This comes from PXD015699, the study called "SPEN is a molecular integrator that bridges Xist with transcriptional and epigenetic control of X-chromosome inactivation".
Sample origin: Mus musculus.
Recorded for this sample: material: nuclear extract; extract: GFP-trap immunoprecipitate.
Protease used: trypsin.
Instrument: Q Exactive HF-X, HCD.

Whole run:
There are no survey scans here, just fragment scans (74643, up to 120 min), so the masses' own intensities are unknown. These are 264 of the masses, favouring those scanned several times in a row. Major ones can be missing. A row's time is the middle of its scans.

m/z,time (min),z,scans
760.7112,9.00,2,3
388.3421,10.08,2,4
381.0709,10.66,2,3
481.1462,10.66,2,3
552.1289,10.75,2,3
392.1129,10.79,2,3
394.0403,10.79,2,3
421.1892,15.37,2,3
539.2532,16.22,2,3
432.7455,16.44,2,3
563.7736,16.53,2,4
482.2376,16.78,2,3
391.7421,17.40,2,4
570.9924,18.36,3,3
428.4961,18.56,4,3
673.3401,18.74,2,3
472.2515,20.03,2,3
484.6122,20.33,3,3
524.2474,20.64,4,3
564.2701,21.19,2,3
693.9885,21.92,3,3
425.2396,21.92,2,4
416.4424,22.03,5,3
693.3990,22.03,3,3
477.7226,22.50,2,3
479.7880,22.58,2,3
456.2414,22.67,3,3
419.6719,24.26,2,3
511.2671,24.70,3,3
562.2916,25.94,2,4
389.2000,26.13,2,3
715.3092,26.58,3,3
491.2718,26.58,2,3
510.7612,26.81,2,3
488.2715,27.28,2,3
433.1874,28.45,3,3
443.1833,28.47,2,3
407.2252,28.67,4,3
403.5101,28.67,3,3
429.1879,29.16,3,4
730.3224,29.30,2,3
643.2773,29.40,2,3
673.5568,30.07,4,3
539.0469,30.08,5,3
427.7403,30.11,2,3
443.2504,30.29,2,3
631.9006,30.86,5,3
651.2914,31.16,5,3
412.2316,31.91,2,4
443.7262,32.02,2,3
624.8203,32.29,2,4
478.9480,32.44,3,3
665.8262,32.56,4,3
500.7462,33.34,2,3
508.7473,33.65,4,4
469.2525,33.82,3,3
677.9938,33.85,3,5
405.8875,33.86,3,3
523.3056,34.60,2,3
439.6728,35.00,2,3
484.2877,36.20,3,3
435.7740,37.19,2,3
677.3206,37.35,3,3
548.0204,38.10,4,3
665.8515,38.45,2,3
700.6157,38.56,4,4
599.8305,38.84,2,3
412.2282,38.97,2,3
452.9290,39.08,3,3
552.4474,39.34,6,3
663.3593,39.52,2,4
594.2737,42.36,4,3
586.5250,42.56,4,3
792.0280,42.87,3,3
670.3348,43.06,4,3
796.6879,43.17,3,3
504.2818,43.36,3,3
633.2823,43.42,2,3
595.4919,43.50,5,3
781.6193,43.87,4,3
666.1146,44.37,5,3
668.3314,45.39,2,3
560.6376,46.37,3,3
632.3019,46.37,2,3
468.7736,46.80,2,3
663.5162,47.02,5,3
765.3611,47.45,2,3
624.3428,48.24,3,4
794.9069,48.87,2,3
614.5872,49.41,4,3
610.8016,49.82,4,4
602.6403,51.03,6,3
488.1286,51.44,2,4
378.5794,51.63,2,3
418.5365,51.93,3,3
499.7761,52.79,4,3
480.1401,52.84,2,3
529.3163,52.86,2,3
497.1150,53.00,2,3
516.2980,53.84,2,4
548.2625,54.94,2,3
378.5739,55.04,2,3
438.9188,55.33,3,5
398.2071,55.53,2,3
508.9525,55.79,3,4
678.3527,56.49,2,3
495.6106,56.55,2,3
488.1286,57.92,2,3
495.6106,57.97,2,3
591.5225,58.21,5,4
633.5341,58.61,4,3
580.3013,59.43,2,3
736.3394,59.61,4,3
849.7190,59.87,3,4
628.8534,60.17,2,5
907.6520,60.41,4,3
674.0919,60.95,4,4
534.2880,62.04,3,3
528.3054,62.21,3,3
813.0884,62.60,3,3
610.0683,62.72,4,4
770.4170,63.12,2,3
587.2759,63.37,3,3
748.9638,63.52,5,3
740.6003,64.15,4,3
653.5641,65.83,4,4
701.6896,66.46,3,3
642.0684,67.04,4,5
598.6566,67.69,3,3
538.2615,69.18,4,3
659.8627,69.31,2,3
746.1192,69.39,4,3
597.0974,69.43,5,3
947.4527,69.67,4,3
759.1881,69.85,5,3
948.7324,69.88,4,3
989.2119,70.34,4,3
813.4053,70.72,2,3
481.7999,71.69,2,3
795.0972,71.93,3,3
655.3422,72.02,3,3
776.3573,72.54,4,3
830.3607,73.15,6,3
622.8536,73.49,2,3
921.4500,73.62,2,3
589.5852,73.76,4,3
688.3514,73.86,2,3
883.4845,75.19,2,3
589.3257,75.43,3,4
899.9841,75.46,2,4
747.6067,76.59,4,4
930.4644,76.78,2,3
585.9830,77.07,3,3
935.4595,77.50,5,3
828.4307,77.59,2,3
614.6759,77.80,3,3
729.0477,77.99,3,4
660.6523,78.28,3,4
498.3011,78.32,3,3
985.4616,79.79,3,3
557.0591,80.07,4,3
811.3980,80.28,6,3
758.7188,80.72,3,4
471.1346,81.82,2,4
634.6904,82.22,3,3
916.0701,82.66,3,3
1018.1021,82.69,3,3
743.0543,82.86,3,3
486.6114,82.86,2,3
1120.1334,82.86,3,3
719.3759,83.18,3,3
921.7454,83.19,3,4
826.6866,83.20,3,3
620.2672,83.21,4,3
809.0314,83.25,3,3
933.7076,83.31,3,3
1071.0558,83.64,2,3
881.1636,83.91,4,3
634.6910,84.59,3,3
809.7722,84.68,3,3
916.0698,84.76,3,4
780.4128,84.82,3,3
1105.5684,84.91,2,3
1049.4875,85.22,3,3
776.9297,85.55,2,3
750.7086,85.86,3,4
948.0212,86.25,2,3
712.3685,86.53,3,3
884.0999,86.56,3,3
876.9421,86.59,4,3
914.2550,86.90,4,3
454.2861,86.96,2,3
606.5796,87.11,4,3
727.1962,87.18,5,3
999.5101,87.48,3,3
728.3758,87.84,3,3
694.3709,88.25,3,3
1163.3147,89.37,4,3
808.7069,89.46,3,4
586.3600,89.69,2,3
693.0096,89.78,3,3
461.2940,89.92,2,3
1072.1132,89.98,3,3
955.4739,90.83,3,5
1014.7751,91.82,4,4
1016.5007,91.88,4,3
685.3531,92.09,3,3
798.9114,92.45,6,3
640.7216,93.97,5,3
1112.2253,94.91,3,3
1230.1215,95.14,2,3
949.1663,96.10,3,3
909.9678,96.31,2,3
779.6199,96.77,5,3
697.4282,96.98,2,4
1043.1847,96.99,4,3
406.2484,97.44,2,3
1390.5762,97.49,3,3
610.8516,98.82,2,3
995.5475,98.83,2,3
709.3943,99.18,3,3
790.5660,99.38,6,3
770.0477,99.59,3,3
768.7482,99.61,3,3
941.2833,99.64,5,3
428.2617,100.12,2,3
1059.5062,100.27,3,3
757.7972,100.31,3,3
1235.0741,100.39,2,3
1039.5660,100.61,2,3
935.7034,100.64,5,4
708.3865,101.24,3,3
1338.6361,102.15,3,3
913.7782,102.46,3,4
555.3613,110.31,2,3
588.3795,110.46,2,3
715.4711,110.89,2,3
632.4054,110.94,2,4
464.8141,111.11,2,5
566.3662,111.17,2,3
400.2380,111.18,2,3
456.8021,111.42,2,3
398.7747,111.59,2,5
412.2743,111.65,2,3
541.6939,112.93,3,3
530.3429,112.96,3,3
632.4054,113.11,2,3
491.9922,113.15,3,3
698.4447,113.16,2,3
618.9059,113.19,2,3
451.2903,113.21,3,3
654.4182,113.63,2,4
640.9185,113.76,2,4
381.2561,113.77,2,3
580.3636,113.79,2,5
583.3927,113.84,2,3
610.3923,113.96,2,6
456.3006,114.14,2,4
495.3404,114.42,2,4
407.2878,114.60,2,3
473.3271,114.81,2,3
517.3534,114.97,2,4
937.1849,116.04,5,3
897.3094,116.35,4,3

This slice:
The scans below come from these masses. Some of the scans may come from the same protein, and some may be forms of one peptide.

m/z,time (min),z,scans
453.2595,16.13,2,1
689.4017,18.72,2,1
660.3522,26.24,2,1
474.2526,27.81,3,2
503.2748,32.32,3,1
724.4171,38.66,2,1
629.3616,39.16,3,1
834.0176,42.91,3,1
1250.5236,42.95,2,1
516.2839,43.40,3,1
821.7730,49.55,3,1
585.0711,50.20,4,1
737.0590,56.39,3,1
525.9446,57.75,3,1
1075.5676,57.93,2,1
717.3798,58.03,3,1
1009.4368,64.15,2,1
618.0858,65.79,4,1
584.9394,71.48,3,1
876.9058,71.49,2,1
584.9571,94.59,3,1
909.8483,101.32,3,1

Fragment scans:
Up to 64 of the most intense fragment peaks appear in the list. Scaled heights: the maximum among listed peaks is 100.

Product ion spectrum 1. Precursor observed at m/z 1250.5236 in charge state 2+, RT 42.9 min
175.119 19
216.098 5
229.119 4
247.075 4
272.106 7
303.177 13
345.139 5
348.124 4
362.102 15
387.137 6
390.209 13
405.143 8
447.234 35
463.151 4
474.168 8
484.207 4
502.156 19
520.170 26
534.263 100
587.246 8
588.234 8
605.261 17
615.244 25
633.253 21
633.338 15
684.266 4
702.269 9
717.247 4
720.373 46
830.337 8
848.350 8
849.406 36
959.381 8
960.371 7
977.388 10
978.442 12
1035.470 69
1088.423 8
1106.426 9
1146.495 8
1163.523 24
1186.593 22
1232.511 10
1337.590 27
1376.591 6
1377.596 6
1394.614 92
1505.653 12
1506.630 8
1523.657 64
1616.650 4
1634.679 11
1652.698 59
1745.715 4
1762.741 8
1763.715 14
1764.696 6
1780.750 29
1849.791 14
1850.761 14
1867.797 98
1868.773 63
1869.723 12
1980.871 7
Suggested sequence: GTMDDISQEEGSSQGEESVSGSQR (confidence 99%)
Protein: Structural maintenance of chromosomes protein 1A (Smc1a, Q9CU62)
What each peak is:
175.119 19 y_1+
216.098 5 internal-SQ
229.119 4 internal-DI
247.075 4 internal-MD
272.106 7 b_3-H2O+
303.177 13 y_2+
345.139 5 internal-SQE
348.124 4 internal-TMD
362.102 15 internal-MDD
387.137 6 b_4-H2O+
390.209 13 y_3+
405.143 8 b_4+
447.234 35 y_4+
463.151 4 internal-TMDD
474.168 8 ?
484.207 4 ?
502.156 19 b_5-H2O+
520.170 26 b_5+
534.263 100 y_5+
587.246 8 ?
588.234 8 ?
605.261 17 a_6+
615.244 25 b_6-H2O+
633.253 21 b_6+
633.338 15 ?
684.266 4 ?
702.269 9 ?
717.247 4 ?
720.373 46 ?
830.337 8 b_8-H2O+
848.350 8 b_8+
849.406 36 y_8+
959.381 8 b_9-H2O+
960.371 7 ?
977.388 10 b_9+
978.442 12 y_9+
1035.470 69 y_10+
1088.423 8 b_10-H2O+
1106.426 9 b_10+
1146.495 8 y_11-NH3+
1163.523 24 y_11+
1186.593 22 ?
1232.511 10 ?
1337.590 27 y_13+
1376.591 6 y_14-H2O+
1377.596 6 y_14-NH3+
1394.614 92 y_14+
1505.653 12 y_15-H2O+
1506.630 8 y_15-NH3+
1523.657 64 y_15+
1616.650 4 ?
1634.679 11 y_16-H2O+
1652.698 59 y_16+
1745.715 4 ?
1762.741 8 y_17-H2O+
1763.715 14 ?
1764.696 6 ?
1780.750 29 y_17+
1849.791 14 y_18-H2O+
1850.761 14 y_18-NH3+
1867.797 98 y_18+
1868.773 63 ?
1869.723 12 ?
1980.871 7 y_19+

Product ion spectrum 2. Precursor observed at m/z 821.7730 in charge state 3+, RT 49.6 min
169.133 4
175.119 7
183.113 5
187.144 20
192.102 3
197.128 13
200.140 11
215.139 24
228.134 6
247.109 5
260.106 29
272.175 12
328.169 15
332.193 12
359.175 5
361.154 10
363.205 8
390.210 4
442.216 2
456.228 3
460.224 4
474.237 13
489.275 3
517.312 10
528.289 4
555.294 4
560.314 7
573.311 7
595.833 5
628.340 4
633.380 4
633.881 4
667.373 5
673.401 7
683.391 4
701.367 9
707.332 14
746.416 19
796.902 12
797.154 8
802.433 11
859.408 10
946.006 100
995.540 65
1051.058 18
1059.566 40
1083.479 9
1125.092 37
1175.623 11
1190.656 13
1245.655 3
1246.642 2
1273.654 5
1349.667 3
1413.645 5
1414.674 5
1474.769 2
Suggested sequence: LTMQVSSLQREPFTVTQGKGQK (confidence 90%)
Protein: Protein DEK (Dek, Q7TNV0)
What each peak is:
169.133 4 ?
175.119 7 ?
183.113 5 ?
187.144 20 a_2+
192.102 3 ?
197.128 13 b_2-H2O+
200.140 11 internal-QV-CO
215.139 24 b_2+
228.134 6 internal-QV
247.109 5 ?
260.106 29 internal-MQ
272.175 12 ?
328.169 15 b_3-H2O+
332.193 12 y_3+
359.175 5 internal-MQV
361.154 10 internal-TMQ
363.205 8 ?
390.210 4 ?
442.216 2 ?
456.228 3 b_4-H2O+
460.224 4 internal-TMQV
474.237 13 b_4+
489.275 3 ?
517.312 10 y_5+
528.289 4 ?
555.294 4 b_5-H2O+
560.314 7 ?
573.311 7 b_5+
595.833 5 y_11++
628.340 4 y_6-NH3+
633.380 4 ?
633.881 4 ?
667.373 5 ?
673.401 7 ?
683.391 4 ?
701.367 9 ?
707.332 14 ?
746.416 19 y_7+
796.902 12 ?
797.154 8 ?
802.433 11 y_14++
859.408 10 ?
946.006 100 y_17++
995.540 65 y_18++
1051.058 18 y_19-NH3++
1059.566 40 y_19++
1083.479 9 ?
1125.092 37 y_20++
1175.623 11 y_21++
1190.656 13 y_11+
1245.655 3 ?
1246.642 2 ?
1273.654 5 b_11+
1349.667 3 ?
1413.645 5 ?
1414.674 5 ?
1474.769 2 ?

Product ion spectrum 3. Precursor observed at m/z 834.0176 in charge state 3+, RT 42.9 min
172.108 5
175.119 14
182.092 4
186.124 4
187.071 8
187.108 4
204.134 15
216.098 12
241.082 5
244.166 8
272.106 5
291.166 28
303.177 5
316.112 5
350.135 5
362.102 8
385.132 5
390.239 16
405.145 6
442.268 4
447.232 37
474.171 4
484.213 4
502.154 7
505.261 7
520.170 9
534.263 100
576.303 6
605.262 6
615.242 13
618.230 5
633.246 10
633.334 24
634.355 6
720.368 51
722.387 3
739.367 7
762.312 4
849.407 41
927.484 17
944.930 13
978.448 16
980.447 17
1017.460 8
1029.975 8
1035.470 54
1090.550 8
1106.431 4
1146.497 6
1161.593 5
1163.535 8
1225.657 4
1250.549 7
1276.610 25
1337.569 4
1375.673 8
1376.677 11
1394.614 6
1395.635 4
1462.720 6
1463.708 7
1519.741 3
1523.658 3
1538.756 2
Same neutral mass as scan 1, at another charge and at about the same time. Recurring here: that scan's y_4+, y_5+, y_8+, y_9+, y_10+, y_11+, y_14+ and y_15+.
Suggested sequence: GTMDDISQEEGSSQGEESVSGSQR (confidence 99%)
Protein: Structural maintenance of chromosomes protein 1A (Smc1a, Q9CU62)
What each peak is:
172.108 5 ?
175.119 14 y_1+
182.092 4 ?
186.124 4 ?
187.071 8 internal-EG
187.108 4 internal-SV
204.134 15 ?
216.098 12 internal-SQ
241.082 5 ?
244.166 8 ?
272.106 5 b_3-H2O+
291.166 28 ?
303.177 5 y_2+
316.112 5 internal-EEG
350.135 5 ?
362.102 8 internal-MDD
385.132 5 ?
390.239 16 ?
405.145 6 b_4+
442.268 4 ?
447.232 37 y_4+
474.171 4 ?
484.213 4 ?
502.154 7 b_5-H2O+
505.261 7 ?
520.170 9 b_5+
534.263 100 y_5+
576.303 6 ?
605.262 6 ?
615.242 13 b_6-H2O+
618.230 5 ?
633.246 10 ?
633.334 24 y_6+
634.355 6 ?
720.368 51 y_7+
722.387 3 ?
739.367 7 ?
762.312 4 ?
849.407 41 y_8+
927.484 17 ?
944.930 13 ?
978.448 16 y_9+
980.447 17 ?
1017.460 8 y_10-H2O+
1029.975 8 ?
1035.470 54 y_10+
1090.550 8 ?
1106.431 4 b_10+
1146.497 6 y_11-NH3+
1161.593 5 ?
1163.535 8 y_11+
1225.657 4 ?
1250.549 7 y_12+
1276.610 25 ?
1337.569 4 ?
1375.673 8 ?
1376.677 11 ?
1394.614 6 y_14+
1395.635 4 ?
1462.720 6 ?
1463.708 7 ?
1519.741 3 ?
1523.658 3 y_15+
1538.756 2 ?
Likely interfering peptide: NRVQNMALYADVSGK, charge 2, m/z 833.42; its peaks: 204.134 is y_2+, 291.166 is y_3+, 505.261 is y_5+, 576.303 is y_6+, 739.367 is y_7+, 927.484 is b_8+, 1090.550 is b_9+, 1276.610 is b_11+, 1375.673 is b_12+, 1462.720 is b_13+, 1519.741 is b_14+

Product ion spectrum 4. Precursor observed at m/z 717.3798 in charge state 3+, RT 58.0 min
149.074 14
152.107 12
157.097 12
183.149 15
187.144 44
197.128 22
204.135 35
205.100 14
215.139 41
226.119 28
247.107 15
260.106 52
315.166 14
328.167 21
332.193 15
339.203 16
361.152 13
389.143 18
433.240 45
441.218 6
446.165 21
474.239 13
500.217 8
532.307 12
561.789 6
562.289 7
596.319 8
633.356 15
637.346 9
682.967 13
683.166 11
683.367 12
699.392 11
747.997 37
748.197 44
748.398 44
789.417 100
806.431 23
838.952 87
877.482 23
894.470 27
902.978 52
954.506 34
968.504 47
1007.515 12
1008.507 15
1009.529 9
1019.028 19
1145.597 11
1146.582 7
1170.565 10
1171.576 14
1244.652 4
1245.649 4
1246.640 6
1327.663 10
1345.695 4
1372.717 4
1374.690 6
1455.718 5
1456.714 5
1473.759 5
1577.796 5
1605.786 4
Compared with scan 2, this peptide measures about 313.18 Da lighter. The peaks in common include that scan's b_2+ and b_4+. Moved by the same mass, divided by the ion's charge: scan 2's y_5+ to 204.135 (y_2+ here), y_7+ to 433.240 (y_4+ here), y_11+ to 877.482 (y_8+ here), y_17++ to 789.417 (y_14++ here), y_18++ to 838.952 (y_15++ here).
Suggested sequence: LTMQVSSLQREPFTVTQGK (confidence 99%)
Protein: Protein DEK (Dek, Q7TNV0)
What each peak is:
149.074 14 ?
152.107 12 ?
157.097 12 ?
183.149 15 ?
187.144 44 a_2+
197.128 22 b_2-H2O+
204.135 35 y_2+
205.100 14 ?
215.139 41 b_2+
226.119 28 ?
247.107 15 ?
260.106 52 internal-MQ
315.166 14 y_3-NH3+
328.167 21 b_3-H2O+
332.193 15 y_3+
339.203 16 ?
361.152 13 internal-TMQ
389.143 18 ?
433.240 45 y_4+
441.218 6 ?
446.165 21 ?
474.239 13 b_4+
500.217 8 ?
532.307 12 y_5+
561.789 6 ?
562.289 7 ?
596.319 8 ?
633.356 15 y_6+
637.346 9 ?
682.967 13 ?
683.166 11 ?
683.367 12 ?
699.392 11 ?
747.997 37 ?
748.197 44 ?
748.398 44 ?
789.417 100 y_14++
806.431 23 ?
838.952 87 y_15++
877.482 23 y_8+
894.470 27 y_16-NH3++
902.978 52 y_16++
954.506 34 ?
968.504 47 y_17++
1007.515 12 ?
1008.507 15 ?
1009.529 9 ?
1019.028 19 y_18++
1145.597 11 y_10-NH3+
1146.582 7 ?
1170.565 10 ?
1171.576 14 ?
1244.652 4 ?
1245.649 4 ?
1246.640 6 ?
1327.663 10 ?
1345.695 4 ?
1372.717 4 ?
1374.690 6 ?
1455.718 5 ?
1456.714 5 ?
1473.759 5 y_13-NH3+
1577.796 5 ?
1605.786 4 ?

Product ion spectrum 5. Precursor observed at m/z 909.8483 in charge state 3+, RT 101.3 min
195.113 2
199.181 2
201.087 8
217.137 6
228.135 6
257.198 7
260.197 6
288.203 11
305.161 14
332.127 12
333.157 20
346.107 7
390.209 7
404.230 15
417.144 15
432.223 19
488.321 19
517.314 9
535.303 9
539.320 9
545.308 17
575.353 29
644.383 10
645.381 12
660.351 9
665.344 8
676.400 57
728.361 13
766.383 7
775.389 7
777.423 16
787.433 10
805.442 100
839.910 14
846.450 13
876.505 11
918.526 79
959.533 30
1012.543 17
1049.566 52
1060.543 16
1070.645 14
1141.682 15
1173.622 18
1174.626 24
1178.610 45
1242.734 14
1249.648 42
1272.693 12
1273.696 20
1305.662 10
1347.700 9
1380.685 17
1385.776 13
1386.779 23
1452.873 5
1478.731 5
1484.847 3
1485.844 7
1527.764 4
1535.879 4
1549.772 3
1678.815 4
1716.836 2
Suggested sequence: NLVHAIESLPGSGPLTALDQDLLLLK (confidence 90%)
Protein: Oxysterol-binding protein-related protein 10 (Osbpl10, S4R1M9)
What each peak is:
195.113 2 ?
199.181 2 ?
201.087 8 ?
217.137 6 ?
228.135 6 b_2+
257.198 7 ?
260.197 6 y_2+
288.203 11 ?
305.161 14 ?
332.127 12 ?
333.157 20 ?
346.107 7 ?
390.209 7 ?
404.230 15 ?
417.144 15 ?
432.223 19 ?
488.321 19 ?
517.314 9 ?
535.303 9 b_5+
539.320 9 ?
545.308 17 ?
575.353 29 ?
644.383 10 ?
645.381 12 ?
660.351 9 ?
665.344 8 ?
676.400 57 ?
728.361 13 ?
766.383 7 ?
775.389 7 ?
777.423 16 b_7+
787.433 10 ?
805.442 100 ?
839.910 14 ?
846.450 13 b_8-H2O+
876.505 11 ?
918.526 79 ?
959.533 30 b_9-H2O+
1012.543 17 ?
1049.566 52 ?
1060.543 16 ?
1070.645 14 y_9+
1141.682 15 y_10+
1173.622 18 ?
1174.626 24 ?
1178.610 45 ?
1242.734 14 y_11+
1249.648 42 ?
1272.693 12 ?
1273.696 20 ?
1305.662 10 ?
1347.700 9 ?
1380.685 17 ?
1385.776 13 ?
1386.779 23 ?
1452.873 5 y_13+
1478.731 5 ?
1484.847 3 ?
1485.844 7 ?
1527.764 4 ?
1535.879 4 ?
1549.772 3 ?
1678.815 4 ?
1716.836 2 ?

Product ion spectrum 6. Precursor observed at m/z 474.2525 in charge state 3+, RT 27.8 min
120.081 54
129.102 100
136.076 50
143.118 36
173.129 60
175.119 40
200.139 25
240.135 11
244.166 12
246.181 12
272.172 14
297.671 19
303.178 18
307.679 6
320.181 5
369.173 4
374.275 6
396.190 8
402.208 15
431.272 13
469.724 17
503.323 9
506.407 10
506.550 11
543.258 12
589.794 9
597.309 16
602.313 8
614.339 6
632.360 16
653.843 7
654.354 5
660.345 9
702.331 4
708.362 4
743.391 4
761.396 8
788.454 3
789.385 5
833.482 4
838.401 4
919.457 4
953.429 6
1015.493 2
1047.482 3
Suggested sequence: NIREFEEEKVK (confidence 99%)
Protein: Structural maintenance of chromosomes protein 1A (Smc1a, Q9CU62)
What each peak is:
120.081 54 immonium F
129.102 100 y_1-H2O+
136.076 50 ?
143.118 36 ?
173.129 60 ?
175.119 40 ?
200.139 25 a_2+
240.135 11 ?
244.166 12 ?
246.181 12 y_2+
272.172 14 ?
297.671 19 ?
303.178 18 ?
307.679 6 y_5-H2O++
320.181 5 ?
369.173 4 ?
374.275 6 y_3+
396.190 8 ?
402.208 15 ?
431.272 13 ?
469.724 17 ?
503.323 9 y_4+
506.407 10 ?
506.550 11 ?
543.258 12 ?
589.794 9 ?
597.309 16 y_9++
602.313 8 ?
614.339 6 y_5-H2O+
632.360 16 y_5+
653.843 7 y_10++
654.354 5 ?
660.345 9 b_5+
702.331 4 ?
708.362 4 ?
743.391 4 y_6-H2O+
761.396 8 y_6+
788.454 3 ?
789.385 5 b_6+
833.482 4 ?
838.401 4 ?
919.457 4 ?
953.429 6 ?
1015.493 2 ?
1047.482 3 b_8+

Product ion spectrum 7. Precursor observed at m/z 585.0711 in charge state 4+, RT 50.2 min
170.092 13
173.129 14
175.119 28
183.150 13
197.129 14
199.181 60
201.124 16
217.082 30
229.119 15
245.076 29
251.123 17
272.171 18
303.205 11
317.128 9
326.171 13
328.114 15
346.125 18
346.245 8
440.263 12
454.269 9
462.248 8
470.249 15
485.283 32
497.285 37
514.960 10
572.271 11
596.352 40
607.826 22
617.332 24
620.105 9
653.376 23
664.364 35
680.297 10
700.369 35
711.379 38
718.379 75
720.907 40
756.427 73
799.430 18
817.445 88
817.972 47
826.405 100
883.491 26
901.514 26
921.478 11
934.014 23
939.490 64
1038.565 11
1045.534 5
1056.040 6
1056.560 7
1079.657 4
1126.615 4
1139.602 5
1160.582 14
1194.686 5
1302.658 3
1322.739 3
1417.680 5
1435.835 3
Suggested sequence: IIDETMAQLQDLKNQHLAKK (confidence 90%)
Protein: Structural maintenance of chromosomes protein 1A (Smc1a, Q9CU62)
What each peak is:
170.092 13 ?
173.129 14 ?
175.119 28 ?
183.150 13 ?
197.129 14 ?
199.181 60 a_2+
201.124 16 ?
217.082 30 ?
229.119 15 ?
245.076 29 ?
251.123 17 ?
272.171 18 ?
303.205 11 ?
317.128 9 ?
326.171 13 ?
328.114 15 ?
346.125 18 ?
346.245 8 y_3+
440.263 12 ?
454.269 9 ?
462.248 8 ?
470.249 15 ?
485.283 32 ?
497.285 37 ?
514.960 10 ?
572.271 11 ?
596.352 40 ?
607.826 22 ?
617.332 24 ?
620.105 9 ?
653.376 23 y_11-NH3++
664.364 35 ?
680.297 10 ?
700.369 35 ?
711.379 38 ?
718.379 75 ?
720.907 40 ?
756.427 73 ?
799.430 18 ?
817.445 88 ?
817.972 47 y_14++
826.405 100 ?
883.491 26 y_15++
901.514 26 ?
921.478 11 ?
934.014 23 y_16++
939.490 64 ?
1038.565 11 ?
1045.534 5 ?
1056.040 6 y_18++
1056.560 7 ?
1079.657 4 y_9+
1126.615 4 ?
1139.602 5 ?
1160.582 14 ?
1194.686 5 y_10+
1302.658 3 ?
1322.739 3 y_11+
1417.680 5 ?
1435.835 3 y_12+

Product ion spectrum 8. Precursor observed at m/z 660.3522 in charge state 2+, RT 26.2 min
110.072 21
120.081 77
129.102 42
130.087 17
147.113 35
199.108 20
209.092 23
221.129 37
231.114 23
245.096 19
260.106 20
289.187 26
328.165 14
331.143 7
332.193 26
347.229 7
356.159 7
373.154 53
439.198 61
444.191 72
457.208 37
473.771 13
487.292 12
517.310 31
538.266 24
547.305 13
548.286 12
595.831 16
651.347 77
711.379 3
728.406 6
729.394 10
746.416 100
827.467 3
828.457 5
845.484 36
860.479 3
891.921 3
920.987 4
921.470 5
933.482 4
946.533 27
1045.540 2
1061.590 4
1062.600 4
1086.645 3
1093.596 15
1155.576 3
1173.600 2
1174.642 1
Relative to scan 2, this peptide measures about 1143.61 Da lighter. Shared peaks include scan 2's y_3+, y_5+, y_7+ and y_11++.
Suggested sequence: EPFTVTQGKGQK (confidence 99%)
Protein: Protein DEK (Dek, Q7TNV0)
What each peak is:
110.072 21 ?
120.081 77 immonium F
129.102 42 y_1-H2O+
130.087 17 y_1-NH3+
147.113 35 y_1+
199.108 20 a_2+
209.092 23 b_2-H2O+
221.129 37 ?
231.114 23 ?
245.096 19 ?
260.106 20 ?
289.187 26 ?
328.165 14 ?
331.143 7 ?
332.193 26 y_3+
347.229 7 ?
356.159 7 b_3-H2O+
373.154 53 ?
439.198 61 ?
444.191 72 ?
457.208 37 b_4-H2O+
473.771 13 y_9++
487.292 12 ?
517.310 31 y_5+
538.266 24 ?
547.305 13 y_10++
548.286 12 ?
595.831 16 y_11++
651.347 77 parent-H2O++
711.379 3 ?
728.406 6 y_7-H2O+
729.394 10 y_7-NH3+
746.416 100 y_7+
827.467 3 y_8-H2O+
828.457 5 y_8-NH3+
845.484 36 y_8+
860.479 3 ?
891.921 3 ?
920.987 4 ?
921.470 5 ?
933.482 4 ?
946.533 27 y_9+
1045.540 2 b_10+
1061.590 4 ?
1062.600 4 ?
1086.645 3 ?
1093.596 15 y_10+
1155.576 3 b_11-H2O+
1173.600 2 b_11+
1174.642 1 ?

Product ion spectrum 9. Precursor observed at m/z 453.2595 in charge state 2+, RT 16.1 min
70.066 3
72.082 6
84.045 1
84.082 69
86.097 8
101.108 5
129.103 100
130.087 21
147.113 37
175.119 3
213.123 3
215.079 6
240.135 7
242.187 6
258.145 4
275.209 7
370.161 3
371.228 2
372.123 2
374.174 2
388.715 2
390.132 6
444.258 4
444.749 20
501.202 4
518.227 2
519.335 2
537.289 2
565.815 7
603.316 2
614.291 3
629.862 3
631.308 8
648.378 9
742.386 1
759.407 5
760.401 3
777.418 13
Suggested sequence: KEEMLKK (confidence 99%)
Protein: Protein DEK (Dek, Q7TNV0)
What each peak is:
70.066 3 ?
72.082 6 ?
84.045 1 immonium E-H2O
84.082 69 immonium K-NH3
86.097 8 immonium L/I
101.108 5 a_1+
129.103 100 y_1-H2O+
130.087 21 y_1-NH3+
147.113 37 y_1+
175.119 3 ?
213.123 3 ?
215.079 6 ?
240.135 7 b_2-H2O+
242.187 6 internal-LK
258.145 4 b_2+
275.209 7 y_2+
370.161 3 b_3-NH3+
371.228 2 ?
372.123 2 internal-EEM-H2O
374.174 2 internal-EML
388.715 2 ?
390.132 6 internal-EEM
444.258 4 parent-H2O++
444.749 20 parent-NH3++
501.202 4 b_4-NH3+
518.227 2 b_4+
519.335 2 y_4+
537.289 2 ?
565.815 7 ?
603.316 2 a_5+
614.291 3 b_5-NH3+
629.862 3 ?
631.308 8 b_5+
648.378 9 y_5+
742.386 1 b_6-NH3+
759.407 5 b_6+
760.401 3 y_6-NH3+
777.418 13 y_6+

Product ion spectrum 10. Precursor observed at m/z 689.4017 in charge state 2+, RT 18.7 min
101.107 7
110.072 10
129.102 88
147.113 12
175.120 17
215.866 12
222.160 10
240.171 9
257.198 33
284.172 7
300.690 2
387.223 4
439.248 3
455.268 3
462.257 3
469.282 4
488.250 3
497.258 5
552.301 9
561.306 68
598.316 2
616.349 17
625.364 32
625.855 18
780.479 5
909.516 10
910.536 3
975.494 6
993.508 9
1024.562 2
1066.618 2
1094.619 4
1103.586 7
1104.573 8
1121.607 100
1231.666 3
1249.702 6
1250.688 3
Suggested sequence: KKPDELRNLHK (confidence 99%)
Protein: Protein DEK (Dek, Q7TNV0)
What each peak is:
101.107 7 a_1+
110.072 10 immonium H
129.102 88 y_1-H2O+
147.113 12 y_1+
175.120 17 ?
215.866 12 ?
222.160 10 ?
240.171 9 b_2-NH3+
257.198 33 b_2+
284.172 7 y_2+
300.690 2 ?
387.223 4 ?
439.248 3 ?
455.268 3 y_7++
462.257 3 ?
469.282 4 b_4+
488.250 3 ?
497.258 5 ?
552.301 9 y_9-H2O++
561.306 68 y_9++
598.316 2 b_5+
616.349 17 b_10++
625.364 32 ?
625.855 18 ?
780.479 5 y_6+
909.516 10 y_7+
910.536 3 ?
975.494 6 ?
993.508 9 ?
1024.562 2 y_8+
1066.618 2 ?
1094.619 4 ?
1103.586 7 y_9-H2O+
1104.573 8 y_9-NH3+
1121.607 100 y_9+
1231.666 3 ?
1249.702 6 y_10+
1250.688 3 ?

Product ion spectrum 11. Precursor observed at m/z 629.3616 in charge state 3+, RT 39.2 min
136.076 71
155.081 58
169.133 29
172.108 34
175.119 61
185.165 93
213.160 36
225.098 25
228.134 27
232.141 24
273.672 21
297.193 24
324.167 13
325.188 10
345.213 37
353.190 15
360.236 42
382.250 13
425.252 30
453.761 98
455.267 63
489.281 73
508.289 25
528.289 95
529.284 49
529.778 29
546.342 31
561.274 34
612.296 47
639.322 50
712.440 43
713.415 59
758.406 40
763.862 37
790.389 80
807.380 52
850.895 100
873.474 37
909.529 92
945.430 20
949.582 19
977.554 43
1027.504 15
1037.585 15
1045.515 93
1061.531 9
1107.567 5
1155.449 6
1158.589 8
Suggested sequence: TLRDLIHGAPVGKPAANR (confidence 90%)
Protein: Structural maintenance of chromosomes protein 1A (Smc1a, Q9CU62)
What each peak is:
136.076 71 ?
155.081 58 ?
169.133 29 ?
172.108 34 ?
175.119 61 y_1+
185.165 93 ?
213.160 36 ?
225.098 25 ?
228.134 27 ?
232.141 24 ?
273.672 21 ?
297.193 24 internal-KPA
324.167 13 ?
325.188 10 internal-GAPV
345.213 37 ?
353.190 15 ?
360.236 42 ?
382.250 13 ?
425.252 30 b_7++
453.761 98 b_8++
455.267 63 y_9++
489.281 73 b_9++
508.289 25 ?
528.289 95 y_5+
529.284 49 ?
529.778 29 ?
546.342 31 ?
561.274 34 ?
612.296 47 ?
639.322 50 ?
712.440 43 b_6+
713.415 59 y_7+
758.406 40 ?
763.862 37 ?
790.389 80 ?
807.380 52 ?
850.895 100 ?
873.474 37 ?
909.529 92 y_9+
945.430 20 ?
949.582 19 ?
977.554 43 b_9+
1027.504 15 ?
1037.585 15 y_11+
1045.515 93 ?
1061.531 9 ?
1107.567 5 ?
1155.449 6 ?
1158.589 8 ?

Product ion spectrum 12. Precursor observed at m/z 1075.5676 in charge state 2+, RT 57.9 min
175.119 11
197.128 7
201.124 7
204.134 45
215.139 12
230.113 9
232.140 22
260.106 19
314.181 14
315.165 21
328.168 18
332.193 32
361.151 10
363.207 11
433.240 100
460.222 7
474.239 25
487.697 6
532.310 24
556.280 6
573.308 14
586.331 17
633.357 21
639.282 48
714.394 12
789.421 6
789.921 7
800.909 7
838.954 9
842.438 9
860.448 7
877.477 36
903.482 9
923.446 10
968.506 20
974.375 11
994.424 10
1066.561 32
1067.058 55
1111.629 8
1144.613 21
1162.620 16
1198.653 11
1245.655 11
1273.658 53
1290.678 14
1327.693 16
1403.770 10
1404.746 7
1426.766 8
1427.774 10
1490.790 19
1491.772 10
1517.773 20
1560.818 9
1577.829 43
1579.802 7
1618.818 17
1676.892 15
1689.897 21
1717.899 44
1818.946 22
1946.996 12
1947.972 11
Same neutral mass as scan 4, at another charge and at about the same time. Shared peaks include scan 4's y_3+, y_4+, y_5+, y_6+, y_8+, y_14++, y_15++ and y_17++.
Suggested sequence: LTMQVSSLQREPFTVTQGK (confidence 99%)
Protein: Protein DEK (Dek, Q7TNV0)
What each peak is:
175.119 11 ?
197.128 7 b_2-H2O+
201.124 7 internal-SL
204.134 45 y_2+
215.139 12 b_2+
230.113 9 internal-TQ
232.140 22 ?
260.106 19 internal-MQ
314.181 14 y_3-H2O+
315.165 21 y_3-NH3+
328.168 18 b_3-H2O+
332.193 32 y_3+
361.151 10 internal-TMQ
363.207 11 ?
433.240 100 y_4+
460.222 7 internal-TMQV
474.239 25 b_4+
487.697 6 ?
532.310 24 y_5+
556.280 6 b_5-NH3+
573.308 14 b_5+
586.331 17 ?
633.357 21 y_6+
639.282 48 ?
714.394 12 ?
789.421 6 y_14++
789.921 7 y_14++ isotope
800.909 7 b_14-H2O++
838.954 9 y_15++
842.438 9 b_8-H2O+
860.448 7 b_8+
877.477 36 y_8+
903.482 9 ?
923.446 10 ?
968.506 20 y_17++
974.375 11 ?
994.424 10 ?
1066.561 32 parent-H2O++
1067.058 55 parent-NH3++
1111.629 8 ?
1144.613 21 b_10+
1162.620 16 y_10+
1198.653 11 ?
1245.655 11 a_11+
1273.658 53 b_11+
1290.678 14 y_11+
1327.693 16 ?
1403.770 10 y_12+
1404.746 7 ?
1426.766 8 ?
1427.774 10 ?
1490.790 19 y_13+
1491.772 10 ?
1517.773 20 b_13+
1560.818 9 y_14-NH3+
1577.829 43 y_14+
1579.802 7 ?
1618.818 17 b_14+
1676.892 15 y_15+
1689.897 21 a_15+
1717.899 44 b_15+
1818.946 22 b_16+
1946.996 12 b_17+
1947.972 11 ?

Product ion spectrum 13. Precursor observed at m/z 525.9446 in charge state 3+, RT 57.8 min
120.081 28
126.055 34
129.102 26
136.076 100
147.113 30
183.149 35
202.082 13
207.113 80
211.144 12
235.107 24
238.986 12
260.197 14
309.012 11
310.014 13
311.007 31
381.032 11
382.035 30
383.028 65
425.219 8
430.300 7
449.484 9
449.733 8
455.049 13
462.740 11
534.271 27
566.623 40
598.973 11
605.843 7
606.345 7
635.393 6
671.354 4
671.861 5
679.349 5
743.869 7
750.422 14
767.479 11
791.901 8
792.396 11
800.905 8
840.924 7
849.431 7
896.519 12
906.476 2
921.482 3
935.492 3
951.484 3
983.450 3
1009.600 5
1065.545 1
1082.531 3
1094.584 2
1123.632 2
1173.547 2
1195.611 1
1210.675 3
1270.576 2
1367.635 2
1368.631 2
Suggested sequence: AYMSNLESHLAVLK (confidence 99%)
Protein: Kinetochore protein NDC80 homolog (Ndc80, Q9D0F1)
What each peak is:
120.081 28 ?
126.055 34 ?
129.102 26 y_1-H2O+
136.076 100 immonium Y
147.113 30 y_1+
183.149 35 ?
202.082 13 ?
207.113 80 a_2+
211.144 12 ?
235.107 24 b_2+
238.986 12 ?
260.197 14 y_2+
309.012 11 ?
310.014 13 ?
311.007 31 ?
381.032 11 ?
382.035 30 ?
383.028 65 ?
425.219 8 ?
430.300 7 y_4+
449.484 9 ?
449.733 8 ?
455.049 13 ?
462.740 11 ?
534.271 27 ?
566.623 40 ?
598.973 11 ?
605.843 7 y_11++
606.345 7 y_11++ isotope
635.393 6 ?
671.354 4 y_12++
671.861 5 y_12++ isotope
679.349 5 ?
743.869 7 ?
750.422 14 ?
767.479 11 y_7+
791.901 8 ?
792.396 11 ?
800.905 8 ?
840.924 7 ?
849.431 7 ?
896.519 12 y_8+
906.476 2 ?
921.482 3 ?
935.492 3 ?
951.484 3 ?
983.450 3 ?
1009.600 5 y_9+
1065.545 1 ?
1082.531 3 ?
1094.584 2 ?
1123.632 2 y_10+
1173.547 2 ?
1195.611 1 ?
1210.675 3 y_11+
1270.576 2 ?
1367.635 2 ?
1368.631 2 ?

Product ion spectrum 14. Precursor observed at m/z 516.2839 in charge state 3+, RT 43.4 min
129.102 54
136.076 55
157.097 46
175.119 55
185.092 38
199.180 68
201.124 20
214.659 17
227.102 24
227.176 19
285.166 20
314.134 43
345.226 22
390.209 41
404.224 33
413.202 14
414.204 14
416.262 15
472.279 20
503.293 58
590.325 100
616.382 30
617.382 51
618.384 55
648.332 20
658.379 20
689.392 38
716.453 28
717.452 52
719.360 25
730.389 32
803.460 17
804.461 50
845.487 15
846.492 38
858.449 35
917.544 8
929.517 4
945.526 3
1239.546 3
Suggested sequence: VERLTMQVSSLQR (confidence 99%)
Protein: Protein DEK (Dek, Q7TNV0)
What each peak is:
129.102 54 ?
136.076 55 ?
157.097 46 ?
175.119 55 y_1+
185.092 38 ?
199.180 68 ?
201.124 20 a_2+
214.659 17 ?
227.102 24 ?
227.176 19 ?
285.166 20 y_2-H2O+
314.134 43 ?
345.226 22 ?
390.209 41 ?
404.224 33 ?
413.202 14 ?
414.204 14 ?
416.262 15 y_3+
472.279 20 ?
503.293 58 y_4+
590.325 100 y_5+
616.382 30 ?
617.382 51 ?
618.384 55 ?
648.332 20 ?
658.379 20 ?
689.392 38 y_6+
716.453 28 ?
717.452 52 ?
719.360 25 ?
730.389 32 b_6+
803.460 17 ?
804.461 50 ?
845.487 15 ?
846.492 38 ?
858.449 35 b_7+
917.544 8 ?
929.517 4 ?
945.526 3 ?
1239.546 3 ?

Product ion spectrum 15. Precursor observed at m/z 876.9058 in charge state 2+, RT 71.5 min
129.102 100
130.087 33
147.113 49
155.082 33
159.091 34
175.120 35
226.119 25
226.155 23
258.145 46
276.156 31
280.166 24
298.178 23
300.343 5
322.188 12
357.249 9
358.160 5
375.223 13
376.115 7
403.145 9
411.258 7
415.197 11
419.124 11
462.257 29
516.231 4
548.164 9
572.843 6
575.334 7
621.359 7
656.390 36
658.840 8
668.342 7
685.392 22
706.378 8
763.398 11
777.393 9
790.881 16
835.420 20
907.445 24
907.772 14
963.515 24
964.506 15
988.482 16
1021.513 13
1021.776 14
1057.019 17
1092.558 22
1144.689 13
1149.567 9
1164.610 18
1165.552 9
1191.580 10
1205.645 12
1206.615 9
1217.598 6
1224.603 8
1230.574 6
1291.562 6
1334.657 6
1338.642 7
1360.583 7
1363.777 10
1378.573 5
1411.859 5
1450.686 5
Suggested sequence: GDMDELEKEMLSVEK (confidence 99%)
Protein: Structural maintenance of chromosomes protein 1A (Smc1a, Q9CU62)
What each peak is:
129.102 100 y_1-H2O+
130.087 33 y_1-NH3+
147.113 49 y_1+
155.082 33 ?
159.091 34 ?
175.120 35 ?
226.119 25 ?
226.155 23 ?
258.145 46 y_2-H2O+
276.156 31 y_2+
280.166 24 ?
298.178 23 ?
300.343 5 ?
322.188 12 ?
357.249 9 ?
358.160 5 internal-DEL
375.223 13 y_3+
376.115 7 internal-MDE
403.145 9 ?
411.258 7 ?
415.197 11 ?
419.124 11 b_4+
462.257 29 y_4+
516.231 4 ?
548.164 9 b_5+
572.843 6 ?
575.334 7 y_5+
621.359 7 ?
656.390 36 ?
658.840 8 y_11-H2O++
668.342 7 ?
685.392 22 ?
706.378 8 y_6+
763.398 11 ?
777.393 9 ?
790.881 16 y_13++
835.420 20 y_7+
907.445 24 ?
907.772 14 ?
963.515 24 y_8+
964.506 15 ?
988.482 16 ?
1021.513 13 ?
1021.776 14 ?
1057.019 17 ?
1092.558 22 y_9+
1144.689 13 ?
1149.567 9 ?
1164.610 18 ?
1165.552 9 ?
1191.580 10 ?
1205.645 12 y_10+
1206.615 9 ?
1217.598 6 ?
1224.603 8 ?
1230.574 6 ?
1291.562 6 b_11+
1334.657 6 ?
1338.642 7 ?
1360.583 7 b_12-H2O+
1363.777 10 ?
1378.573 5 b_12+
1411.859 5 ?
1450.686 5 ?

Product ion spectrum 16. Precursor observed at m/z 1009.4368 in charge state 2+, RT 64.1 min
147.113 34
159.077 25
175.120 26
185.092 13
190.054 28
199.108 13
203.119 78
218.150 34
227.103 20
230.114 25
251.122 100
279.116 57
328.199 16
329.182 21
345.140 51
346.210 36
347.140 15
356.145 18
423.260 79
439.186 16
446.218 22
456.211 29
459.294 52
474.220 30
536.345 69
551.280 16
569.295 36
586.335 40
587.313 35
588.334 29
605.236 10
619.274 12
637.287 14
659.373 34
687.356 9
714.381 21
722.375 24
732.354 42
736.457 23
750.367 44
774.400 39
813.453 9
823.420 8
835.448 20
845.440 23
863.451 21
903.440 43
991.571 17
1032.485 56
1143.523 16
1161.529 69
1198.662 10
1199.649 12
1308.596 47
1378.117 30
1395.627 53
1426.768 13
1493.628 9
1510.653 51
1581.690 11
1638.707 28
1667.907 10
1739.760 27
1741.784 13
Suggested sequence: FMTGADSFEEEDAELQAK (confidence 99%)
Protein: Kinetochore protein NDC80 homolog (Ndc80, Q9D0F1)
What each peak is:
147.113 34 y_1+
159.077 25 internal-TG
175.120 26 ?
185.092 13 ?
190.054 28 ?
199.108 13 ?
203.119 78 ?
218.150 34 y_2+
227.103 20 ?
230.114 25 internal-TGA
251.122 100 a_2+
279.116 57 b_2+
328.199 16 y_3-H2O+
329.182 21 y_3-NH3+
345.140 51 internal-TGAD
346.210 36 y_3+
347.140 15 ?
356.145 18 ?
423.260 79 ?
439.186 16 ?
446.218 22 ?
456.211 29 ?
459.294 52 y_4+
474.220 30 ?
536.345 69 ?
551.280 16 ?
569.295 36 ?
586.335 40 ?
587.313 35 ?
588.334 29 y_5+
605.236 10 b_6-H2O+
619.274 12 ?
637.287 14 ?
659.373 34 y_6+
687.356 9 ?
714.381 21 ?
722.375 24 ?
732.354 42 ?
736.457 23 ?
750.367 44 ?
774.400 39 y_7+
813.453 9 ?
823.420 8 ?
835.448 20 ?
845.440 23 ?
863.451 21 ?
903.440 43 y_8+
991.571 17 ?
1032.485 56 y_9+
1143.523 16 y_10-H2O+
1161.529 69 y_10+
1198.662 10 ?
1199.649 12 ?
1308.596 47 y_11+
1378.117 30 ?
1395.627 53 y_12+
1426.768 13 ?
1493.628 9 y_13-NH3+
1510.653 51 y_13+
1581.690 11 y_14+
1638.707 28 y_15+
1667.907 10 ?
1739.760 27 y_16+
1741.784 13 ?

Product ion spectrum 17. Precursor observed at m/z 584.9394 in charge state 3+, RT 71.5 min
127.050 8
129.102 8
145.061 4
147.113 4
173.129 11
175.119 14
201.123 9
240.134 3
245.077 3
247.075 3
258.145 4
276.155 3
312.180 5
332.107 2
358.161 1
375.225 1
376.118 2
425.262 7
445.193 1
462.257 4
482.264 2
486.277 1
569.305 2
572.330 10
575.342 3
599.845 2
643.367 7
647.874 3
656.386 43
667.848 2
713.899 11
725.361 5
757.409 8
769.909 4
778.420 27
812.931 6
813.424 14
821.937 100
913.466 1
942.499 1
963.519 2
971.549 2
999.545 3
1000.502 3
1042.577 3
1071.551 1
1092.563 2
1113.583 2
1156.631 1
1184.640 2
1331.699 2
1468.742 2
Same neutral mass as scan 15, in a different charge state and at about the same time. Shared peaks include scan 15's y_1+, y_2+, y_3+, y_4+, y_5+, y_8+ and y_9+.
Suggested sequence: GDMDELEKEMLSVEK (confidence 90%)
Protein: Structural maintenance of chromosomes protein 1A (Smc1a, Q9CU62)
What each peak is:
127.050 8 ?
129.102 8 y_1-H2O+
145.061 4 a_2+
147.113 4 y_1+
173.129 11 ?
175.119 14 ?
201.123 9 ?
240.134 3 ?
245.077 3 ?
247.075 3 ?
258.145 4 y_2-H2O+
276.155 3 y_2+
312.180 5 ?
332.107 2 ?
358.161 1 ?
375.225 1 y_3+
376.118 2 ?
425.262 7 ?
445.193 1 ?
462.257 4 y_4+
482.264 2 y_8++
486.277 1 ?
569.305 2 ?
572.330 10 ?
575.342 3 y_5+
599.845 2 ?
643.367 7 ?
647.874 3 ?
656.386 43 ?
667.848 2 y_11++
713.899 11 ?
725.361 5 y_12++
757.409 8 ?
769.909 4 ?
778.420 27 ?
812.931 6 ?
813.424 14 ?
821.937 100 ?
913.466 1 ?
942.499 1 ?
963.519 2 y_8+
971.549 2 ?
999.545 3 ?
1000.502 3 ?
1042.577 3 ?
1071.551 1 ?
1092.563 2 y_9+
1113.583 2 ?
1156.631 1 ?
1184.640 2 ?
1331.699 2 ?
1468.742 2 ?

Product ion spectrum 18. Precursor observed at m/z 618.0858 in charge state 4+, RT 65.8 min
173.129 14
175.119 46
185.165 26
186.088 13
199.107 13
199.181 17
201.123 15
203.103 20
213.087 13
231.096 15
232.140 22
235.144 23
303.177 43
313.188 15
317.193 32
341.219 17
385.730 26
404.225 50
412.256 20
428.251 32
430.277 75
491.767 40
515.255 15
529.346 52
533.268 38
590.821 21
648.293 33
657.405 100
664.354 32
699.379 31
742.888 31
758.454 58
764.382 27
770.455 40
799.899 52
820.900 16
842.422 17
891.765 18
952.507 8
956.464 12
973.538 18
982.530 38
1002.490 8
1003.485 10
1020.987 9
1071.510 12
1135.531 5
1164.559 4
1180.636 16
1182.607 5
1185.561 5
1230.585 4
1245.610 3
Suggested sequence: LRGKEDPWNSISSGALTGAVLAAR (confidence 90%)
Protein: Mitochondrial import inner membrane translocase subunit Tim17-B (Timm17b, Q9Z0V7)
What each peak is:
173.129 14 internal-SI-CO
175.119 46 y_1+
185.165 26 ?
186.088 13 ?
199.107 13 ?
199.181 17 ?
201.123 15 internal-SI
203.103 20 ?
213.087 13 internal-DP
231.096 15 ?
232.140 22 ?
235.144 23 ?
303.177 43 ?
313.188 15 ?
317.193 32 y_3+
341.219 17 ?
385.730 26 ?
404.225 50 ?
412.256 20 ?
428.251 32 ?
430.277 75 y_4+
491.767 40 ?
515.255 15 ?
529.346 52 y_5+
533.268 38 ?
590.821 21 ?
648.293 33 ?
657.405 100 y_7+
664.354 32 ?
699.379 31 b_6+
742.888 31 ?
758.454 58 y_8+
764.382 27 b_14++
770.455 40 ?
799.899 52 b_15++
820.900 16 ?
842.422 17 ?
891.765 18 ?
952.507 8 ?
956.464 12 ?
973.538 18 ?
982.530 38 ?
1002.490 8 ?
1003.485 10 ?
1020.987 9 ?
1071.510 12 ?
1135.531 5 ?
1164.559 4 ?
1180.636 16 ?
1182.607 5 ?
1185.561 5 ?
1230.585 4 ?
1245.610 3 ?
Likely interfering peptide: LVQAIFPTPDPAALKDR, charge 3, m/z 618.02; its peaks: 341.219 is b_3+, 412.256 is b_4+, 770.455 is y_7+, 982.530 is y_9+, 1180.636 is y_11+

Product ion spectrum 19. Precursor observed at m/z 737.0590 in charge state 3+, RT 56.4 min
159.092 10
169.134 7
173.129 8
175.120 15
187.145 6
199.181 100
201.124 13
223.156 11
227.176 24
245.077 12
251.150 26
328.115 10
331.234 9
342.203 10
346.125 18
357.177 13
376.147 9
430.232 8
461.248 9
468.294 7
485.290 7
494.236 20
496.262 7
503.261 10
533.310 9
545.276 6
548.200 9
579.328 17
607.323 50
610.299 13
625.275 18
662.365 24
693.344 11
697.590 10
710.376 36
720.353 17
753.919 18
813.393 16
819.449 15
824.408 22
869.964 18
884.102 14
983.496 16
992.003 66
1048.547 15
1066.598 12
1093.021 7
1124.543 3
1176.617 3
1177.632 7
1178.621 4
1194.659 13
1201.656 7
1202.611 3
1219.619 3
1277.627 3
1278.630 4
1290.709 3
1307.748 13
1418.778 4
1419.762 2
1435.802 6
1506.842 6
Against scan 7, the neutral mass is about 128.10 Da lighter. Moved by the same mass, divided by the ion's charge: that scan's y_10+ to 1066.598 (y_9+ here), y_11+ to 1194.659 (y_10+ here), y_12+ to 1307.748 (y_11+ here), y_14++ to 753.919 (y_13++ here), y_15++ to 819.449 (y_14++ here).
Suggested sequence: IIDETMAQLQDLKNQHLAK (confidence 99%)
Protein: Structural maintenance of chromosomes protein 1A (Smc1a, Q9CU62)
What each peak is:
159.092 10 ?
169.134 7 ?
173.129 8 ?
175.120 15 ?
187.145 6 ?
199.181 100 a_2+
201.124 13 y_2-NH3+
223.156 11 internal-HL-CO
227.176 24 b_2+
245.077 12 internal-DE
251.150 26 internal-HL
328.115 10 internal-DET-H2O
331.234 9 y_3+
342.203 10 b_3+
346.125 18 internal-DET
357.177 13 internal-LQD
376.147 9 ?
430.232 8 ?
461.248 9 ?
468.294 7 y_4+
485.290 7 ?
494.236 20 ?
496.262 7 ?
503.261 10 ?
533.310 9 ?
545.276 6 ?
548.200 9 ?
579.328 17 y_5-NH3+
607.323 50 ?
610.299 13 ?
625.275 18 ?
662.365 24 ?
693.344 11 ?
697.590 10 ?
710.376 36 ?
720.353 17 ?
753.919 18 y_13++
813.393 16 ?
819.449 15 y_14++
824.408 22 ?
869.964 18 y_15++
884.102 14 ?
983.496 16 y_17-NH3++
992.003 66 y_17++
1048.547 15 y_18++
1066.598 12 y_9+
1093.021 7 ?
1124.543 3 ?
1176.617 3 ?
1177.632 7 y_10-NH3+
1178.621 4 ?
1194.659 13 y_10+
1201.656 7 ?
1202.611 3 ?
1219.619 3 ?
1277.627 3 ?
1278.630 4 ?
1290.709 3 y_11-NH3+
1307.748 13 y_11+
1418.778 4 y_12-NH3+
1419.762 2 ?
1435.802 6 y_12+
1506.842 6 y_13+

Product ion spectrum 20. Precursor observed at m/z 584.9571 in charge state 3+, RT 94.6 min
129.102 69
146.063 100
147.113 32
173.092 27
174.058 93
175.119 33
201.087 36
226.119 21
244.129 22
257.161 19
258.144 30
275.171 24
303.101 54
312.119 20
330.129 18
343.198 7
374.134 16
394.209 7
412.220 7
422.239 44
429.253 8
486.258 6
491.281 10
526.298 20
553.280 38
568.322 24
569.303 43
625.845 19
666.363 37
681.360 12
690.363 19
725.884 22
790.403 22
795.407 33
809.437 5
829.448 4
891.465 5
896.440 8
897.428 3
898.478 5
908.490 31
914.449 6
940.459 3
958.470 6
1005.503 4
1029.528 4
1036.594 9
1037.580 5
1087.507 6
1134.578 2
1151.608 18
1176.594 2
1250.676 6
Suggested sequence: (+42.01)-MEAEVDKLELMFQK (confidence 99%)
Protein: SKA complex subunit 2 (Ska2, Q9CR46)
What each peak is:
129.102 69 y_1-H2O+
146.063 100 a_1+
147.113 32 y_1+
173.092 27 internal-EA-CO
174.058 93 b_1+
175.119 33 ?
201.087 36 internal-EA
226.119 21 ?
244.129 22 internal-DK
257.161 19 y_2-H2O+
258.144 30 y_2-NH3+
275.171 24 y_2+
303.101 54 b_2+
312.119 20 internal-EAE-H2O
330.129 18 internal-EAE
343.198 7 internal-VDK
374.134 16 b_3+
394.209 7 ?
412.220 7 ?
422.239 44 y_3+
429.253 8 ?
486.258 6 internal-DKLE
491.281 10 ?
526.298 20 ?
553.280 38 y_4+
568.322 24 ?
569.303 43 ?
625.845 19 y_10++
666.363 37 y_5+
681.360 12 y_11-H2O++
690.363 19 y_11++
725.884 22 y_12++
790.403 22 y_13++
795.407 33 y_6+
809.437 5 ?
829.448 4 ?
891.465 5 y_7-NH3+
896.440 8 ?
897.428 3 ?
898.478 5 ?
908.490 31 y_7+
914.449 6 ?
940.459 3 ?
958.470 6 ?
1005.503 4 ?
1029.528 4 ?
1036.594 9 y_8+
1037.580 5 ?
1087.507 6 ?
1134.578 2 y_9-NH3+
1151.608 18 y_9+
1176.594 2 ?
1250.676 6 y_10+

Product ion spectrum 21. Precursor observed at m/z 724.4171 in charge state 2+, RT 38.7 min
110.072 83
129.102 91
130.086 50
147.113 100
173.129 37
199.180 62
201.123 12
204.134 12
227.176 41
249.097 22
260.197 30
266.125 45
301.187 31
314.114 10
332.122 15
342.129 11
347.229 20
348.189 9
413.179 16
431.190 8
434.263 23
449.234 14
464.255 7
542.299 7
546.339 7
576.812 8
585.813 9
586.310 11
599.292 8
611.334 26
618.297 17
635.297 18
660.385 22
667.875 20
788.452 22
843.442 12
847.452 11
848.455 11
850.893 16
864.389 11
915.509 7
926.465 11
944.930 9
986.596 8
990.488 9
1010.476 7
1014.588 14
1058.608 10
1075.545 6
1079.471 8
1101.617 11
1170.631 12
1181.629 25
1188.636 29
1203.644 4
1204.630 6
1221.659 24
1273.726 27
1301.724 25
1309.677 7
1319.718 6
Suggested sequence: LLYNRPGTVSSLK (confidence 99%)
Protein: Protein DEK (Dek, Q7TNV0)
What each peak is:
110.072 83 ?
129.102 91 y_1-H2O+
130.086 50 y_1-NH3+
147.113 100 y_1+
173.129 37 internal-TV-CO
199.180 62 a_2+
201.123 12 internal-TV
204.134 12 ?
227.176 41 b_2+
249.097 22 ?
260.197 30 y_2+
266.125 45 ?
301.187 31 ?
314.114 10 ?
332.122 15 ?
342.129 11 ?
347.229 20 y_3+
348.189 9 ?
413.179 16 ?
431.190 8 ?
434.263 23 y_4+
449.234 14 ?
464.255 7 ?
542.299 7 b_10-H2O++
546.339 7 ?
576.812 8 ?
585.813 9 b_11-H2O++
586.310 11 b_11-NH3++
599.292 8 ?
611.334 26 y_11++
618.297 17 ?
635.297 18 ?
660.385 22 b_5+
667.875 20 y_12++
788.452 22 y_8+
843.442 12 ?
847.452 11 ?
848.455 11 ?
850.893 16 ?
864.389 11 ?
915.509 7 b_8+
926.465 11 ?
944.930 9 ?
986.596 8 ?
990.488 9 ?
1010.476 7 ?
1014.588 14 ?
1058.608 10 ?
1075.545 6 ?
1079.471 8 ?
1101.617 11 b_10+
1170.631 12 b_11-H2O+
1181.629 25 ?
1188.636 29 b_11+
1203.644 4 y_11-H2O+
1204.630 6 y_11-NH3+
1221.659 24 y_11+
1273.726 27 a_12+
1301.724 25 b_12+
1309.677 7 ?
1319.718 6 ?
Likely interfering peptide: HQSFVLVGETGSGK, charge 2, m/z 723.37; its peaks: 204.134 is y_2+, 266.125 is b_2+, 348.189 is y_4+, 449.234 is y_5+, 599.292 is b_5+, 635.297 is y_7+, 847.452 is y_9+

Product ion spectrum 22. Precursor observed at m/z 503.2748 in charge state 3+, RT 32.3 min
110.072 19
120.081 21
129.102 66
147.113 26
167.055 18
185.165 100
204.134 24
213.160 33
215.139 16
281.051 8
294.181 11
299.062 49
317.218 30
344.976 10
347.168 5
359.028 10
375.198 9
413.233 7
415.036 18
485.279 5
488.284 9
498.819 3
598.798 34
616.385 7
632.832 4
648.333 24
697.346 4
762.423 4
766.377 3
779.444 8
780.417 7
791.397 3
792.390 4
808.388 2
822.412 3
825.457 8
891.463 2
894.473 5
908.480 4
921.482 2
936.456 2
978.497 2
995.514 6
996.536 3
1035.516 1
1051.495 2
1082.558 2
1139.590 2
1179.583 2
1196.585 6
Suggested sequence: VIVGGSSEYKINNK (confidence 99%)
Protein: Structural maintenance of chromosomes protein 1A (Smc1a, Q9CU62)
What each peak is:
110.072 19 ?
120.081 21 ?
129.102 66 y_1-H2O+
147.113 26 y_1+
167.055 18 ?
185.165 100 a_2+
204.134 24 ?
213.160 33 b_2+
215.139 16 ?
281.051 8 ?
294.181 11 ?
299.062 49 ?
317.218 30 ?
344.976 10 ?
347.168 5 ?
359.028 10 ?
375.198 9 y_3+
413.233 7 ?
415.036 18 ?
485.279 5 ?
488.284 9 y_4+
498.819 3 ?
598.798 34 y_11++
616.385 7 y_5+
632.832 4 ?
648.333 24 y_12++
697.346 4 ?
762.423 4 y_6-NH3+
766.377 3 ?
779.444 8 y_6+
780.417 7 ?
791.397 3 ?
792.390 4 ?
808.388 2 ?
822.412 3 ?
825.457 8 ?
891.463 2 y_7-NH3+
894.473 5 ?
908.480 4 y_7+
921.482 2 ?
936.456 2 ?
978.497 2 y_8-NH3+
995.514 6 y_8+
996.536 3 ?
1035.516 1 ?
1051.495 2 ?
1082.558 2 y_9+
1139.590 2 ?
1179.583 2 ?
1196.585 6 y_11+

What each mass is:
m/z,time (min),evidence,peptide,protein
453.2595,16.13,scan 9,KEEMLKK,Dek
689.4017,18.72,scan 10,KKPDELRNLHK,Dek
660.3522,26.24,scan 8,EPFTVTQGKGQK,Dek
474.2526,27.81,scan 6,NIREFEEEKVK,Smc1a
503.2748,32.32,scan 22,VIVGGSSEYKINNK,Smc1a
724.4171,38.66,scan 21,LLYNRPGTVSSLK,Dek
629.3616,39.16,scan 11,TLRDLIHGAPVGKPAANR,Smc1a
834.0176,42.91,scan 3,GTMDDISQEEGSSQGEESVSGSQR,Smc1a
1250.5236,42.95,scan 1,GTMDDISQEEGSSQGEESVSGSQR,Smc1a
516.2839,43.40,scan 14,VERLTMQVSSLQR,Dek
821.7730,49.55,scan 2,LTMQVSSLQREPFTVTQGKGQK,Dek
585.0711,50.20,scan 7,IIDETMAQLQDLKNQHLAKK,Smc1a
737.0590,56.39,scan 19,IIDETMAQLQDLKNQHLAK,Smc1a
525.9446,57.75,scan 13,AYMSNLESHLAVLK,Ndc80
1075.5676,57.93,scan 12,LTMQVSSLQREPFTVTQGK,Dek
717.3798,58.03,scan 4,LTMQVSSLQREPFTVTQGK,Dek
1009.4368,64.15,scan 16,FMTGADSFEEEDAELQAK,Ndc80
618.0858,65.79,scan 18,LRGKEDPWNSISSGALTGAVLAAR,Timm17b
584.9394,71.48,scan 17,GDMDELEKEMLSVEK,Smc1a
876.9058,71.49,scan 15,GDMDELEKEMLSVEK,Smc1a
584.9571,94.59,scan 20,(+42.01)-MEAEVDKLELMFQK,Ska2
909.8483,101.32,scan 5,NLVHAIESLPGSGPLTALDQDLLLLK,Osbpl10

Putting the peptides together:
- Scans 1, 3, 6, 7, 11, 15, 17, 19 and 22: 7 peptides of Structural maintenance of chromosomes protein 1A (Smc1a, Q9CU62). These scans cover residues 60-77, 97-110, 331-345, 788-798, 862-881 and 945-968 of its 1233 residues.
- Scans 2, 4, 8, 9, 10, 12, 14 and 21: 7 peptides of Protein DEK (Dek, Q7TNV0). These scans cover residues 67-91, 105-128 and 149-155 of its 380 residues.
- Scans 13 and 16: 2 peptides of Kinetochore protein NDC80 homolog (Ndc80, Q9D0F1). These scans cover residues 236-253 and 312-325 of its 642 residues.